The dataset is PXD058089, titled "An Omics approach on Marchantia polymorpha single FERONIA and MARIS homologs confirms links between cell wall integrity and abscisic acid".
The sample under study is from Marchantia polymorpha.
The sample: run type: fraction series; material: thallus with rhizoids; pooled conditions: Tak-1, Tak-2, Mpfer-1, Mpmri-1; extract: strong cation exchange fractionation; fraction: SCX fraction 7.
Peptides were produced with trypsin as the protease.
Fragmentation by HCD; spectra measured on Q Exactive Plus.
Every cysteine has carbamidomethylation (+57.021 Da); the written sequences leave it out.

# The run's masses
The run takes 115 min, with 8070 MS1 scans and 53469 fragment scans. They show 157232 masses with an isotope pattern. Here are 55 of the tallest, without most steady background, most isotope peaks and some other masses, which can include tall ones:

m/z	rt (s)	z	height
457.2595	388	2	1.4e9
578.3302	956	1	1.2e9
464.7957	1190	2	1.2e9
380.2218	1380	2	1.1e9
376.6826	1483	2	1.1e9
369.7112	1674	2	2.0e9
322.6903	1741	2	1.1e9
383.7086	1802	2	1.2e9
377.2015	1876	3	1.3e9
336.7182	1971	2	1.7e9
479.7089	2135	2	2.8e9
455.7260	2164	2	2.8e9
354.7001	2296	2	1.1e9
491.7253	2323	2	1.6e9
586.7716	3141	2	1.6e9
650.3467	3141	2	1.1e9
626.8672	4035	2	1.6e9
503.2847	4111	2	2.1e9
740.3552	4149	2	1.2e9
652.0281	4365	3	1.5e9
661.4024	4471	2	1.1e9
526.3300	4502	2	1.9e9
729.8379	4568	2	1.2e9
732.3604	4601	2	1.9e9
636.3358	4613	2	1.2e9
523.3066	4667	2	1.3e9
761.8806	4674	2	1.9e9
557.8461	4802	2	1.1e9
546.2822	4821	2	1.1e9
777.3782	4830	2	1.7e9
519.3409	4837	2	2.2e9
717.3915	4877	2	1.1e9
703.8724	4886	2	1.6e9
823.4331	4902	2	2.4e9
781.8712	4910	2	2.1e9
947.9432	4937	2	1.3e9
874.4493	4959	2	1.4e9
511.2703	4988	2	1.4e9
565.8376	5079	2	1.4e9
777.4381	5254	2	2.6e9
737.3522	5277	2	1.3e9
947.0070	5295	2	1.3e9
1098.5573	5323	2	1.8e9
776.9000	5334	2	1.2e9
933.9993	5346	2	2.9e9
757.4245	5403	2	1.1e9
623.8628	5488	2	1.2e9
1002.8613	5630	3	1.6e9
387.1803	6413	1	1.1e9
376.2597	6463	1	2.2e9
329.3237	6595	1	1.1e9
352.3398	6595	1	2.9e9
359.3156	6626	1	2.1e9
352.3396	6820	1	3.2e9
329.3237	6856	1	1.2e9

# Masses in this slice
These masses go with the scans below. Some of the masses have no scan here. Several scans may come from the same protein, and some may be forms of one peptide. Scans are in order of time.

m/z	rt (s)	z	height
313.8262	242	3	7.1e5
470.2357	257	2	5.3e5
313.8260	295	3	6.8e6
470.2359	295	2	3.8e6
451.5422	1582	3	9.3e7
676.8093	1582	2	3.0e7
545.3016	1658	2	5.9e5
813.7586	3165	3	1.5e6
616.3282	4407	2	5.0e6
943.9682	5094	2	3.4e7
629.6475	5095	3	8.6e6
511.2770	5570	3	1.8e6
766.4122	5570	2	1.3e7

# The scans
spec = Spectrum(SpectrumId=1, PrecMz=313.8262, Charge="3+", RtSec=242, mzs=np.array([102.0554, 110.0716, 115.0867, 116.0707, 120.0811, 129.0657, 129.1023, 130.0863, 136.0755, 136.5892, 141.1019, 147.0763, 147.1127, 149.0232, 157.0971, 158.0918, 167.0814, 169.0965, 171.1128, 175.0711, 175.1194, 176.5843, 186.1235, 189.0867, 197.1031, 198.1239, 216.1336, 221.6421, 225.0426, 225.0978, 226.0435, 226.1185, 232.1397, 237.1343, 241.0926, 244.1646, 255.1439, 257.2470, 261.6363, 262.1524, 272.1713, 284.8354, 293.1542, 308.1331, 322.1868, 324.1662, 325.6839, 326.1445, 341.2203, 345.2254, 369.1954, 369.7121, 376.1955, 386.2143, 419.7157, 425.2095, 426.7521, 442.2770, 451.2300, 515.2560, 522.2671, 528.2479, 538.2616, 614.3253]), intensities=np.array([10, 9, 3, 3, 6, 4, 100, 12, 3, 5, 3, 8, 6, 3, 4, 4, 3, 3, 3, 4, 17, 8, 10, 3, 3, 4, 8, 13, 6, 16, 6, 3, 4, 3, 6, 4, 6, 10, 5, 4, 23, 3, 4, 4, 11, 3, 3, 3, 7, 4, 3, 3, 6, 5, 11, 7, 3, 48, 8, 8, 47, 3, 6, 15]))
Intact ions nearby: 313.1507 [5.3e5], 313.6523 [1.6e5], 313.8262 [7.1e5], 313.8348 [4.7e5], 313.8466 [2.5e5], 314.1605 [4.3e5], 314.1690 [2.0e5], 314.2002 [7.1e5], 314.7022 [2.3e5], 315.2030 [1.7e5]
First choice: TSHVENPR
Reliability: high
Marked peaks:
102.0554  immonium E
110.0716  immonium H
136.5892  y2²⁺
158.0918  y1-NH3
175.1194  y1
189.0867  b2
255.1439  y2-NH3
272.1713  y2
308.1331  b3-H2O
324.1662  internal-SHV
326.1445  b3
376.1955  y6²⁺
386.2143  y3
419.7157  y7²⁺
425.2095  b4
515.2560  y4
614.3253  y5

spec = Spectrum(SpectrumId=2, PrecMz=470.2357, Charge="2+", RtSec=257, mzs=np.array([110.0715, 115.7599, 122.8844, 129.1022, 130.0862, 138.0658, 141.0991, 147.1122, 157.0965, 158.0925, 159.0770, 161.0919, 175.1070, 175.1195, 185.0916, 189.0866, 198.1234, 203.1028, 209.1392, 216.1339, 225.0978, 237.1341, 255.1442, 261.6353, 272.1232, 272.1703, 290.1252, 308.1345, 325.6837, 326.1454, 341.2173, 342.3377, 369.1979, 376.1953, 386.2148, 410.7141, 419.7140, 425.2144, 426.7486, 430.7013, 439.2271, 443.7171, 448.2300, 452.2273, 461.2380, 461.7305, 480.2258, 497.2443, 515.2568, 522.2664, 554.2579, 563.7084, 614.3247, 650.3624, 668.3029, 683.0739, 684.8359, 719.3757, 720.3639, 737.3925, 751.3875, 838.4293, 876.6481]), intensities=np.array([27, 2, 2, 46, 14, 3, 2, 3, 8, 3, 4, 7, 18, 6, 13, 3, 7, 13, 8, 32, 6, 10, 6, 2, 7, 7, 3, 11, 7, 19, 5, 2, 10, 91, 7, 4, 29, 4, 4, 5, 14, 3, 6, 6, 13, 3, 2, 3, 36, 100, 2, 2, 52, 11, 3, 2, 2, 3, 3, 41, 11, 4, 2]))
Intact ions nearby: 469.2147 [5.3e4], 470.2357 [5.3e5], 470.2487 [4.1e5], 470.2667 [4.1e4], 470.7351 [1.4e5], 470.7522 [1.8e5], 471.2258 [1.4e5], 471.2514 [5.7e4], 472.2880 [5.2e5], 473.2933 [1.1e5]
The same neutral mass as scan 1, at another charge and at about the same time. The peaks in common include scan 1's b4, y1, y2, y3, y4, y5, y6²⁺ and y7²⁺.
First choice: TSHVENPR
Reliability: high
Marked peaks:
110.0715  immonium H
158.0925  y1-NH3
161.0919  a2
175.1195  y1
189.0866  b2
209.1392  internal-HV-CO
225.0978  internal-SH
237.1341  internal-HV
255.1442  y2-NH3
272.1703  y2
308.1345  b3-H2O
326.1454  b3
376.1953  y6²⁺
386.2148  y3
419.7140  y7²⁺
425.2144  b4
461.2380  p-H2O²⁺
497.2443  y4-H2O
515.2568  y4
554.2579  b5
614.3247  y5
668.3029  b6
751.3875  y6
838.4293  y7

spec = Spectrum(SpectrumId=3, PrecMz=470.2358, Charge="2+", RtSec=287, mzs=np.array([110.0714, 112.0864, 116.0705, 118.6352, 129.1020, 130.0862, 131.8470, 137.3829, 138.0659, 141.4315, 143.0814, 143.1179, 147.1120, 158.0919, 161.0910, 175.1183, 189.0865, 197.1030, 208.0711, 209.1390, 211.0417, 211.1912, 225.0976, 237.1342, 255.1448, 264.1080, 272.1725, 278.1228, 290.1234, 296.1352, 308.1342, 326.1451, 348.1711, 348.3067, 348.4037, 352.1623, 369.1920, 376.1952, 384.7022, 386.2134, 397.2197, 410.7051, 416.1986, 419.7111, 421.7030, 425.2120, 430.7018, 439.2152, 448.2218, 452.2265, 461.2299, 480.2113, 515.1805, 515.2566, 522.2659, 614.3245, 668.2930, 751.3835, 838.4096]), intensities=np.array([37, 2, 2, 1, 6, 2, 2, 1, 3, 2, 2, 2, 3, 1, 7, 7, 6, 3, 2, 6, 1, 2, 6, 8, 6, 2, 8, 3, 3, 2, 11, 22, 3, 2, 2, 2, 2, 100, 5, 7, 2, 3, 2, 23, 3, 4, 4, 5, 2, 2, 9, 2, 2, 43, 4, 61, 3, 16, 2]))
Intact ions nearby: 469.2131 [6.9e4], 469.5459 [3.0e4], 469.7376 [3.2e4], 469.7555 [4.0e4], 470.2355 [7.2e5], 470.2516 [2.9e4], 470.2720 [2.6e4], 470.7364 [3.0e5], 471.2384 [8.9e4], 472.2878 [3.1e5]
Same precursor as scan 2. Shared peaks include that scan's y2, y3, y4, y5, y6, y6²⁺, y7 and y7²⁺.
First choice: TSHVENPR
Reliability: high
Marked peaks:
110.0714  immonium H
112.0864  immonium R-NH3
158.0919  y1-NH3
161.0910  a2
175.1183  y1
189.0865  b2
197.1030  internal-SH-CO
209.1390  internal-HV-CO
225.0976  internal-SH
237.1342  internal-HV
255.1448  y2-NH3
272.1725  y2
308.1342  b3-H2O
326.1451  b3
376.1952  y6²⁺
386.2134  y3
397.2197  a4
410.7051  y7-H2O²⁺
419.7111  y7²⁺
425.2120  b4
461.2299  p-H2O²⁺
515.2566  y4
614.3245  y5
668.2930  b6
751.3835  y6
838.4096  y7

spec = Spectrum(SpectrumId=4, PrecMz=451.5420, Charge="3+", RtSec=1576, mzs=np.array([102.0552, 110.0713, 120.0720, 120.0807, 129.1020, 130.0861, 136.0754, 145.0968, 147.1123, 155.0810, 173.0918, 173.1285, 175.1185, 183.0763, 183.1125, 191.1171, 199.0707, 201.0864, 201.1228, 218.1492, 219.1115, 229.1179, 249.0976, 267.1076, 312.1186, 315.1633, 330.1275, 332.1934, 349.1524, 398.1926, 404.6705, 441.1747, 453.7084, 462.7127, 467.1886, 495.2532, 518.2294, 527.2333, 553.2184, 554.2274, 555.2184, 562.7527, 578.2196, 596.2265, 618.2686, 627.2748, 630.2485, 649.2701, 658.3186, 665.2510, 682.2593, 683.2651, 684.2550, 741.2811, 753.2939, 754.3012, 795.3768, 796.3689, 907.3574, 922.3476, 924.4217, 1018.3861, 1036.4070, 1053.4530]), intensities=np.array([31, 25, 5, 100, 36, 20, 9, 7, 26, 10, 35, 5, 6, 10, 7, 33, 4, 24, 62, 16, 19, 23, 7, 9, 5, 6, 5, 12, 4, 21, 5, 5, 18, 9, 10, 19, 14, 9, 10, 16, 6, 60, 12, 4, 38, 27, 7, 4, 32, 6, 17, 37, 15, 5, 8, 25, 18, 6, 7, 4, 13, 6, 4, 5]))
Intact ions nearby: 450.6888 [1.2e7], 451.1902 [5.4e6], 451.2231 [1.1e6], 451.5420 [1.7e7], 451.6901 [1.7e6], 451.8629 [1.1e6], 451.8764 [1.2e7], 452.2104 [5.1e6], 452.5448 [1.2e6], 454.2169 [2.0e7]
First choice: VEAEEHYYNAK
Reliability: high
Marked peaks:
102.0552  immonium E
110.0713  immonium H
129.1020  y1-H2O
130.0861  y1-NH3
136.0754  immonium Y
147.1123  y1
173.0918  internal-EA-CO
183.0763  internal-EA-H2O
201.0864  internal-EA
201.1228  a2
218.1492  y2
229.1179  b2
249.0976  internal-EH-H2O
267.1076  internal-EH
312.1186  internal-EAE-H2O
315.1633  y3-NH3
330.1275  internal-EAE
332.1934  y3
349.1524  internal-YNA
398.1926  y6²⁺
441.1747  internal-YYN
453.7084  y7-H2O²⁺
462.7127  y7²⁺
467.1886  internal-AEEH
495.2532  y4
518.2294  y8-H2O²⁺
527.2333  y8²⁺
562.7527  y9²⁺
618.2686  y10-H2O²⁺
627.2748  y10²⁺
658.3186  y5
795.3768  y6
924.4217  y7
1053.4530  y8

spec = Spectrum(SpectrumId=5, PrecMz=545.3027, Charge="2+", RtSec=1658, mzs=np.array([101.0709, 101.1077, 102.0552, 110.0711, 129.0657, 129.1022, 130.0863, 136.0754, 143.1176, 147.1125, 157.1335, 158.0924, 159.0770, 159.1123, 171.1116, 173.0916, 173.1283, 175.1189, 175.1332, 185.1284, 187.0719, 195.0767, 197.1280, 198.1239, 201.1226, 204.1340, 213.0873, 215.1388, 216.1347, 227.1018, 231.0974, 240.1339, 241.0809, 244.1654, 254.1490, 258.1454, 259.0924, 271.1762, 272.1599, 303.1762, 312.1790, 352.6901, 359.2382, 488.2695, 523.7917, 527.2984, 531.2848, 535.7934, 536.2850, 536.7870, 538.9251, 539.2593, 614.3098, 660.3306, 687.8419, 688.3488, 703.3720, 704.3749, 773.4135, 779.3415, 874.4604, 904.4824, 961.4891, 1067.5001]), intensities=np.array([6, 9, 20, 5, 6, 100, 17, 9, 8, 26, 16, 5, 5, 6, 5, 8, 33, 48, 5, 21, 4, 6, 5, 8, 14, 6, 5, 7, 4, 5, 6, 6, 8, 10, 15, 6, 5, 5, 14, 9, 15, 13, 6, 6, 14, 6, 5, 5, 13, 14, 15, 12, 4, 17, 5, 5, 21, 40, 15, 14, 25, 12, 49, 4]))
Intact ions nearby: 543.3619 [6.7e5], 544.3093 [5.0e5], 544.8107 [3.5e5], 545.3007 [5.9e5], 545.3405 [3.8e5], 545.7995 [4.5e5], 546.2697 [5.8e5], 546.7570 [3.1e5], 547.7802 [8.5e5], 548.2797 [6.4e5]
First choice: KSTLEELNR
Reliability: fairly high
Marked peaks:
101.1077  a1
102.0552  immonium E
158.0924  y1-NH3
175.1189  y1
198.1239  b2-H2O
216.1347  b2
531.2848  y4
536.2850  p-H2O²⁺
536.7870  p-NH3²⁺
660.3306  y5
688.3488  b6
773.4135  y6
874.4604  y7
961.4891  y8

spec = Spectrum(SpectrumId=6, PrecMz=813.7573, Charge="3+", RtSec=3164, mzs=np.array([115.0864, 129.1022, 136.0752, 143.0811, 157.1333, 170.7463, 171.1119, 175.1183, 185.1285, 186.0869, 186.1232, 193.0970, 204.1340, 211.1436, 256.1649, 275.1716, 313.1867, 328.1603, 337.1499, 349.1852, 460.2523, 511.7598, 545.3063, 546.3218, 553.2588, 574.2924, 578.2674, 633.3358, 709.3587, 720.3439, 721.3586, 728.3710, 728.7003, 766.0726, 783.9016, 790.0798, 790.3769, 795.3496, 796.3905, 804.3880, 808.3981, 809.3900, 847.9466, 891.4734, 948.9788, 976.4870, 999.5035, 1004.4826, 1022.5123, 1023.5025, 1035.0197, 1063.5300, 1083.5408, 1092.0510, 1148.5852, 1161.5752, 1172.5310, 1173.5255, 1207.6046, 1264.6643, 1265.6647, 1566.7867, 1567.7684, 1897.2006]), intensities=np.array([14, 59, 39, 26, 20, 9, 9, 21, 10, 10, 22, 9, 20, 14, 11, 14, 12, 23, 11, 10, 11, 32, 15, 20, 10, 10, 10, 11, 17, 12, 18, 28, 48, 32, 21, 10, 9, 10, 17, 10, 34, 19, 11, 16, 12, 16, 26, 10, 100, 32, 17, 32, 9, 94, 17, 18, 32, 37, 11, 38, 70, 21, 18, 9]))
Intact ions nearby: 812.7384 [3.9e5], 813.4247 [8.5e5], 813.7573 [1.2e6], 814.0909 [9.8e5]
First choice: AAIGGATDSKPVYGKPTYDGTLAGK isolated at M+1
Reliability: high
Marked peaks:
115.0864  a2
129.1022  y1-H2O
136.0752  immonium Y
143.0811  b2
186.0869  internal-GGA
186.1232  y2-H2O
204.1340  y2
256.1649  b3
275.1716  y3
313.1867  b4
349.1852  internal-YGK
511.7598  y10²⁺
545.3063  internal-PVYGK
546.3218  y6
728.3710  y22³⁺
728.7003  y22³⁺+i
783.9016  y15²⁺
847.9466  y16²⁺
891.4734  y17²⁺
948.9788  y18²⁺
999.5035  y19²⁺
1022.5123  y10
1035.0197  y20²⁺
1063.5300  y21²⁺
1083.5408  y22-NH3²⁺
1092.0510  y22²⁺
1148.5852  y23²⁺
1566.7867  y15

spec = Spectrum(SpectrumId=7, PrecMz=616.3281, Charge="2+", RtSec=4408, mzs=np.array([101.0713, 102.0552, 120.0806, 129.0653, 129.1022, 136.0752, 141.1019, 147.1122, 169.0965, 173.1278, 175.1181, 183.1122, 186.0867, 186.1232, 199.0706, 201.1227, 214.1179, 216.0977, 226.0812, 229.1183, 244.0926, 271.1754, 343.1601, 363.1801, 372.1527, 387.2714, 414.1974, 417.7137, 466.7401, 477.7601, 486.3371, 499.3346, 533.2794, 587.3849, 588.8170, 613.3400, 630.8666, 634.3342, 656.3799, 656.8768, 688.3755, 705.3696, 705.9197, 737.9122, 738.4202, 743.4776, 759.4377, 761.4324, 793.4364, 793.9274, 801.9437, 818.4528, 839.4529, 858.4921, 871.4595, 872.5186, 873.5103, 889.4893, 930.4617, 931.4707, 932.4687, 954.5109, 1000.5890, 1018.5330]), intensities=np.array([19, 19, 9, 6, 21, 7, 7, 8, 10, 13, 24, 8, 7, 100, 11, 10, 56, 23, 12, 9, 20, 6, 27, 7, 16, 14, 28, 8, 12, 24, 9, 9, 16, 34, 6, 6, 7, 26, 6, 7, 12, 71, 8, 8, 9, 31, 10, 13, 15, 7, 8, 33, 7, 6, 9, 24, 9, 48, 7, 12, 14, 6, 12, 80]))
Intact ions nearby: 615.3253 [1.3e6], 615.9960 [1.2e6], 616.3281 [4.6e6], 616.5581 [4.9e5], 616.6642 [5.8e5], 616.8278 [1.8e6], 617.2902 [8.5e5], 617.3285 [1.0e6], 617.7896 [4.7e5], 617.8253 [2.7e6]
First choice: NVEAIATGLGMR
Reliability: high
Marked peaks:
102.0552  immonium E
175.1181  y1
186.1232  a2
201.1227  internal-VE-CO
214.1179  b2
229.1183  internal-VE
343.1601  b3
363.1801  y3
414.1974  b4
533.2794  y5
634.3342  y6
705.3696  y7
818.4528  y8
889.4893  y9
1018.5330  y10

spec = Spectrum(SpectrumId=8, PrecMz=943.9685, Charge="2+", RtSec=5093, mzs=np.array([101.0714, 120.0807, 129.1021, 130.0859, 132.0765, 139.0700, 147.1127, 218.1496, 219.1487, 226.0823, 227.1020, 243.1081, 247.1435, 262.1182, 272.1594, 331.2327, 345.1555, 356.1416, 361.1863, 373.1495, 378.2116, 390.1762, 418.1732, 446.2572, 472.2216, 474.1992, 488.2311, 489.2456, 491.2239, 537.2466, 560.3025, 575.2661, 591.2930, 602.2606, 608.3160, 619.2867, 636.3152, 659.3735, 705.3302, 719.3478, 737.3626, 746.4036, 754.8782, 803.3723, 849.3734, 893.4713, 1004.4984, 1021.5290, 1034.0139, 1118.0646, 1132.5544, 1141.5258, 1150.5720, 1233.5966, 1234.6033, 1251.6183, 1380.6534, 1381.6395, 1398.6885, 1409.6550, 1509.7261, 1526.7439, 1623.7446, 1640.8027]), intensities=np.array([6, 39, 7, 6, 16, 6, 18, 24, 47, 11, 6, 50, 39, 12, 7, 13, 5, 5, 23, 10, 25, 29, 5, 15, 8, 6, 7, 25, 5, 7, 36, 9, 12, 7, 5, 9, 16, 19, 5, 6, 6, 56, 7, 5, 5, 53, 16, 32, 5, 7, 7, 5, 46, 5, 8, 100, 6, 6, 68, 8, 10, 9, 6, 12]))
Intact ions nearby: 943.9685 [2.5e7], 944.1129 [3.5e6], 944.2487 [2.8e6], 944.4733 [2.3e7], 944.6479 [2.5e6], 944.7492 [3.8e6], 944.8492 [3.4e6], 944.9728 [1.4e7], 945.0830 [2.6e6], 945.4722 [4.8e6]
First choice: VFNQFTEQFSVNDLAK
Reliability: high
Marked peaks:
101.0714  immonium Q
120.0807  immonium F
129.1021  y1-H2O
130.0859  y1-NH3
147.1127  y1
218.1496  y2
219.1487  a2
243.1081  internal-NQ
247.1435  b2
262.1182  internal-FN
331.2327  y3
361.1863  b3
390.1762  internal-FNQ
446.2572  y4
472.2216  b4-NH3
489.2456  b4
491.2239  internal-NQFT
537.2466  internal-FNQF
560.3025  y5
608.3160  a5
619.2867  b5-NH3
636.3152  b5
659.3735  y6
719.3478  b6-H2O
737.3626  b6
746.4036  y7
754.8782  y13-H2O²⁺
849.3734  b7-NH3
893.4713  y8
1004.4984  y9-NH3
1021.5290  y9
1132.5544  y10-H2O
1141.5258  b9
1150.5720  y10
1234.6033  y11-NH3
1251.6183  y11
1398.6885  y12
1509.7261  y13-NH3
1526.7439  y13
1640.8027  y14

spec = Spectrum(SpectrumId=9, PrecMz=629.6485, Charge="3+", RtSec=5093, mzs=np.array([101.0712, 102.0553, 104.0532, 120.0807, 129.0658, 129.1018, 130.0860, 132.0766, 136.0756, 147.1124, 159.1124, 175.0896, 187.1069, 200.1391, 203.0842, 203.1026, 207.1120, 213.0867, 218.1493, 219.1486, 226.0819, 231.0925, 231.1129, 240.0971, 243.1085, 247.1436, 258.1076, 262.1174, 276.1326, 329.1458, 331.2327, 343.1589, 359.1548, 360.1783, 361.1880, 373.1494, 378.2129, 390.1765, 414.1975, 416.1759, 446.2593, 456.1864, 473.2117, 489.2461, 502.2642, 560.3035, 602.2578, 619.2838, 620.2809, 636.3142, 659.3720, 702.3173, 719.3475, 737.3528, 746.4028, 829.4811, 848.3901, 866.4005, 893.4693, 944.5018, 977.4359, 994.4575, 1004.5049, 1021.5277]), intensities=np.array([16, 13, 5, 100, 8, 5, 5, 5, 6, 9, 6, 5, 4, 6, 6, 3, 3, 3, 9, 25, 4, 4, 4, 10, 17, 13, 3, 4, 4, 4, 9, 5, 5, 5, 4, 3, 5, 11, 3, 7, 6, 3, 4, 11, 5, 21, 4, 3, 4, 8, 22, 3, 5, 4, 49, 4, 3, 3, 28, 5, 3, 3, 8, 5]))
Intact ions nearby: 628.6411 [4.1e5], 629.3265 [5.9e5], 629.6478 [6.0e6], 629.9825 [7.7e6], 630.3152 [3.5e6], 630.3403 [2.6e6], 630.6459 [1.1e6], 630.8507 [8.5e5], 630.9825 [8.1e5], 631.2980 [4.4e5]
Same neutral mass as scan 8, at another charge and at about the same time. Recurring here: scan 8's y2, y3, y4, y5, y6, y7, y8 and y9.
First choice: VFNQFTEQFSVNDLAK
Reliability: high
Marked peaks:
101.0712  immonium Q
102.0553  immonium E
120.0807  immonium F
129.1018  y1-H2O
130.0860  y1-NH3
147.1124  y1
159.1124  internal-SV-CO
187.1069  internal-SV
200.1391  y2-H2O
218.1493  y2
219.1486  a2
240.0971  internal-EQ-H2O
243.1085  internal-NQ
247.1436  b2
258.1076  internal-EQ
262.1174  internal-FN
276.1326  internal-QF
329.1458  internal-VND
331.2327  y3
343.1589  internal-NDL
359.1548  internal-TEQ
361.1880  b3
390.1765  internal-FNQ
414.1975  internal-NDLA
416.1759  internal-SVND
446.2593  y4
489.2461  b4
502.2642  y9-H2O²⁺
560.3035  y5
619.2838  b5-NH3
636.3142  b5
659.3720  y6
719.3475  b6-H2O
737.3528  b6
746.4028  y7
848.3901  b7-H2O
866.4005  b7
893.4693  y8
977.4359  b8-NH3
994.4575  b8
1004.5049  y9-NH3
1021.5277  y9

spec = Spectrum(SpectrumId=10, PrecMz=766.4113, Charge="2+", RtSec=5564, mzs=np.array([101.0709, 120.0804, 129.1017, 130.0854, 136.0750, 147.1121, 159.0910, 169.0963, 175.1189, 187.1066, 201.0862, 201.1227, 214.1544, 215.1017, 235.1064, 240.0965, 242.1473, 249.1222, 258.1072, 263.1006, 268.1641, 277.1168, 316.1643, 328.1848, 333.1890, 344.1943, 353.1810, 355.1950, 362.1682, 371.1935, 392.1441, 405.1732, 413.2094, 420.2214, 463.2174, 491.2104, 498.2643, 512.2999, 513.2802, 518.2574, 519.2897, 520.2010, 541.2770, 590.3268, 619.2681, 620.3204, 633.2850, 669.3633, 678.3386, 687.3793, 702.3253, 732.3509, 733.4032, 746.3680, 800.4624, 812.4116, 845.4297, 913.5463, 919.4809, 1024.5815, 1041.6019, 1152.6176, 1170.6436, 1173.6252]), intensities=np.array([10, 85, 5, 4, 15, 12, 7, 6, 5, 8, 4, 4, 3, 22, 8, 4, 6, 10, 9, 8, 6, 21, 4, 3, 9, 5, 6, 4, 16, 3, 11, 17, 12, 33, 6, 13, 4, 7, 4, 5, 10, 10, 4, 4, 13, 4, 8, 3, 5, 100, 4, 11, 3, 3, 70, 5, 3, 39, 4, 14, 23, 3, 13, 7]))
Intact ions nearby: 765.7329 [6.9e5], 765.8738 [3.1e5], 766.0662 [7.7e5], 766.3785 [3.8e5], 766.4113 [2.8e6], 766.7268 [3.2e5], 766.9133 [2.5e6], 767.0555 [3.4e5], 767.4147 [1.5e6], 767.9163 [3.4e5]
First choice: VDFEQILPAVSWK
Reliability: high
Marked peaks:
101.0709  immonium Q
120.0804  immonium F
129.1017  y1-H2O
130.0854  y1-NH3
147.1121  y1
159.0910  immonium W
169.0963  internal-PA
187.1066  a2
214.1544  internal-QI-CO
215.1017  b2
235.1064  internal-DF-CO
240.0965  internal-EQ-H2O
242.1473  internal-QI
249.1222  internal-FE-CO
258.1072  internal-EQ
263.1006  internal-DF
268.1641  internal-PAV
277.1168  internal-FE
316.1643  y2-NH3
333.1890  y2
344.1943  y6²⁺
355.1950  internal-PAVS
362.1682  b3
392.1441  internal-DFE
405.1732  internal-FEQ
420.2214  y3
463.2174  a4
491.2104  b4
512.2999  y9-H2O²⁺
518.2574  internal-FEQI
519.2897  y4
520.2010  internal-DFEQ
541.2770  internal-PAVSW
590.3268  y5
619.2681  b5
669.3633  y6-H2O
687.3793  y6
732.3509  b6
800.4624  y7
845.4297  b7
913.5463  y8
1024.5815  y9-NH3
1041.6019  y9
1170.6436  y10

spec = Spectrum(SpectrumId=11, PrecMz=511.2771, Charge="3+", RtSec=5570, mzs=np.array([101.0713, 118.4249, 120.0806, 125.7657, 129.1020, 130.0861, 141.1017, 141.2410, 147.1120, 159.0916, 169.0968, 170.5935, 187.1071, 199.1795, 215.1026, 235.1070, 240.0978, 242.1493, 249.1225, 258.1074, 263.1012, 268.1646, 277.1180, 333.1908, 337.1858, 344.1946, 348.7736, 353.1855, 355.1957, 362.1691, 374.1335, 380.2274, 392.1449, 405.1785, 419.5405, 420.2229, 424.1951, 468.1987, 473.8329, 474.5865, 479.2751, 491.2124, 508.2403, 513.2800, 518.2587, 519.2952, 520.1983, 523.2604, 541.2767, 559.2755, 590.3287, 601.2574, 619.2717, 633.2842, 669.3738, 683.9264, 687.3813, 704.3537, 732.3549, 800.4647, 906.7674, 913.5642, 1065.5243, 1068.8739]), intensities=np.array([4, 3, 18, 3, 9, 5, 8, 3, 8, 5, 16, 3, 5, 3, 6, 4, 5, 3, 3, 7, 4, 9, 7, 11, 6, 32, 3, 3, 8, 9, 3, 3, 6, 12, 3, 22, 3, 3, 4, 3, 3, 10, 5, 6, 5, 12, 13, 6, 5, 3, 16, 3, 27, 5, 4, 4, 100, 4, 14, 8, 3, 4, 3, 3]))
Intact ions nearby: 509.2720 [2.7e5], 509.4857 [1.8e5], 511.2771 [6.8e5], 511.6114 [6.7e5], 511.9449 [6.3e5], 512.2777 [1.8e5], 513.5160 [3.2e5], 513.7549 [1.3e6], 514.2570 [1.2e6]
Same neutral mass as scan 10, in a different charge state and at about the same time. The peaks in common include that scan's y1, y2, y3, y4, y5, y6, y6²⁺ and y7.
First choice: VDFEQILPAVSWK
Reliability: high
Marked peaks:
101.0713  immonium Q
120.0806  immonium F
129.1020  y1-H2O
130.0861  y1-NH3
141.1017  internal-PA-CO
147.1120  y1
159.0916  immonium W
169.0968  internal-PA
187.1071  a2
215.1026  b2
235.1070  internal-DF-CO
240.0978  internal-EQ-H2O
242.1493  internal-QI
249.1225  internal-FE-CO
258.1074  internal-EQ
263.1012  internal-DF
268.1646  internal-PAV
277.1180  internal-FE
333.1908  y2
344.1946  y6²⁺
355.1957  internal-PAVS
362.1691  b3
374.1335  internal-DFE-H2O
392.1449  internal-DFE
405.1785  internal-FEQ
420.2229  y3
491.2124  b4
518.2587  internal-FEQI
519.2952  y4
541.2767  internal-PAVSW
590.3287  y5
601.2574  b5-H2O
619.2717  b5
669.3738  y6-H2O
687.3813  y6
732.3549  b6
800.4647  y7

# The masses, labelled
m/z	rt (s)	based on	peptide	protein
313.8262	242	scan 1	TSHVENPR	NAD-dependent epimerase/dehydratase domain-containing protein (A0A176WNV3)
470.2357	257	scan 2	TSHVENPR	NAD-dependent epimerase/dehydratase domain-containing protein (A0A176WNV3)
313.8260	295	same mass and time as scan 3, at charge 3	TSHVENPR	NAD-dependent epimerase/dehydratase domain-containing protein (A0A176WNV3)
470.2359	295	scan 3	TSHVENPR	NAD-dependent epimerase/dehydratase domain-containing protein (A0A176WNV3)
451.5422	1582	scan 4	VEAEEHYYNAK	NAD-dependent epimerase/dehydratase domain-containing protein (A0A176WNV3)
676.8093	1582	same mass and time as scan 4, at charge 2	VEAEEHYYNAK	NAD-dependent epimerase/dehydratase domain-containing protein (A0A176WNV3)
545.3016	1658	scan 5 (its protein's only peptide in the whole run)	KSTLEELNR	Coiled-coil domain-containing protein 86 (A0A176WFT6) (rests on one peptide)
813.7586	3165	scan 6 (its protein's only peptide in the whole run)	AAIGGATDSKPVYGKPTYDGTLAGK isolated at M+1	Coiled-coil domain-containing protein 86 (A0A176WFT6) (rests on one peptide)
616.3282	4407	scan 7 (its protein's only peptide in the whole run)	NVEAIATGLGMR	MPN domain-containing protein (A0A176VLR1) (rests on one peptide)
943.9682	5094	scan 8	VFNQFTEQFSVNDLAK	NAD-dependent epimerase/dehydratase domain-containing protein (A0A176WNV3)
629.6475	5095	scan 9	VFNQFTEQFSVNDLAK	NAD-dependent epimerase/dehydratase domain-containing protein (A0A176WNV3)
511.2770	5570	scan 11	VDFEQILPAVSWK	NAD-dependent epimerase/dehydratase domain-containing protein (A0A176WNV3)
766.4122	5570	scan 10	VDFEQILPAVSWK	NAD-dependent epimerase/dehydratase domain-containing protein (A0A176WNV3)

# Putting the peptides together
- Scans 1, 2, 3, 4, 8, 9, 10 and 11: 4 peptides of NAD-dependent epimerase/dehydratase domain-containing protein (AXG93_1757s1090, A0A176WNV3). These scans cover residues 384-399, 414-432 and 465-477 of its 491 residues.
- Scans 5 and 6: 2 peptides of Coiled-coil domain-containing protein 86 (AXG93_1670s1110, A0A176WFT6). These scans cover residues 54-78 and 101-109 of its 203 residues.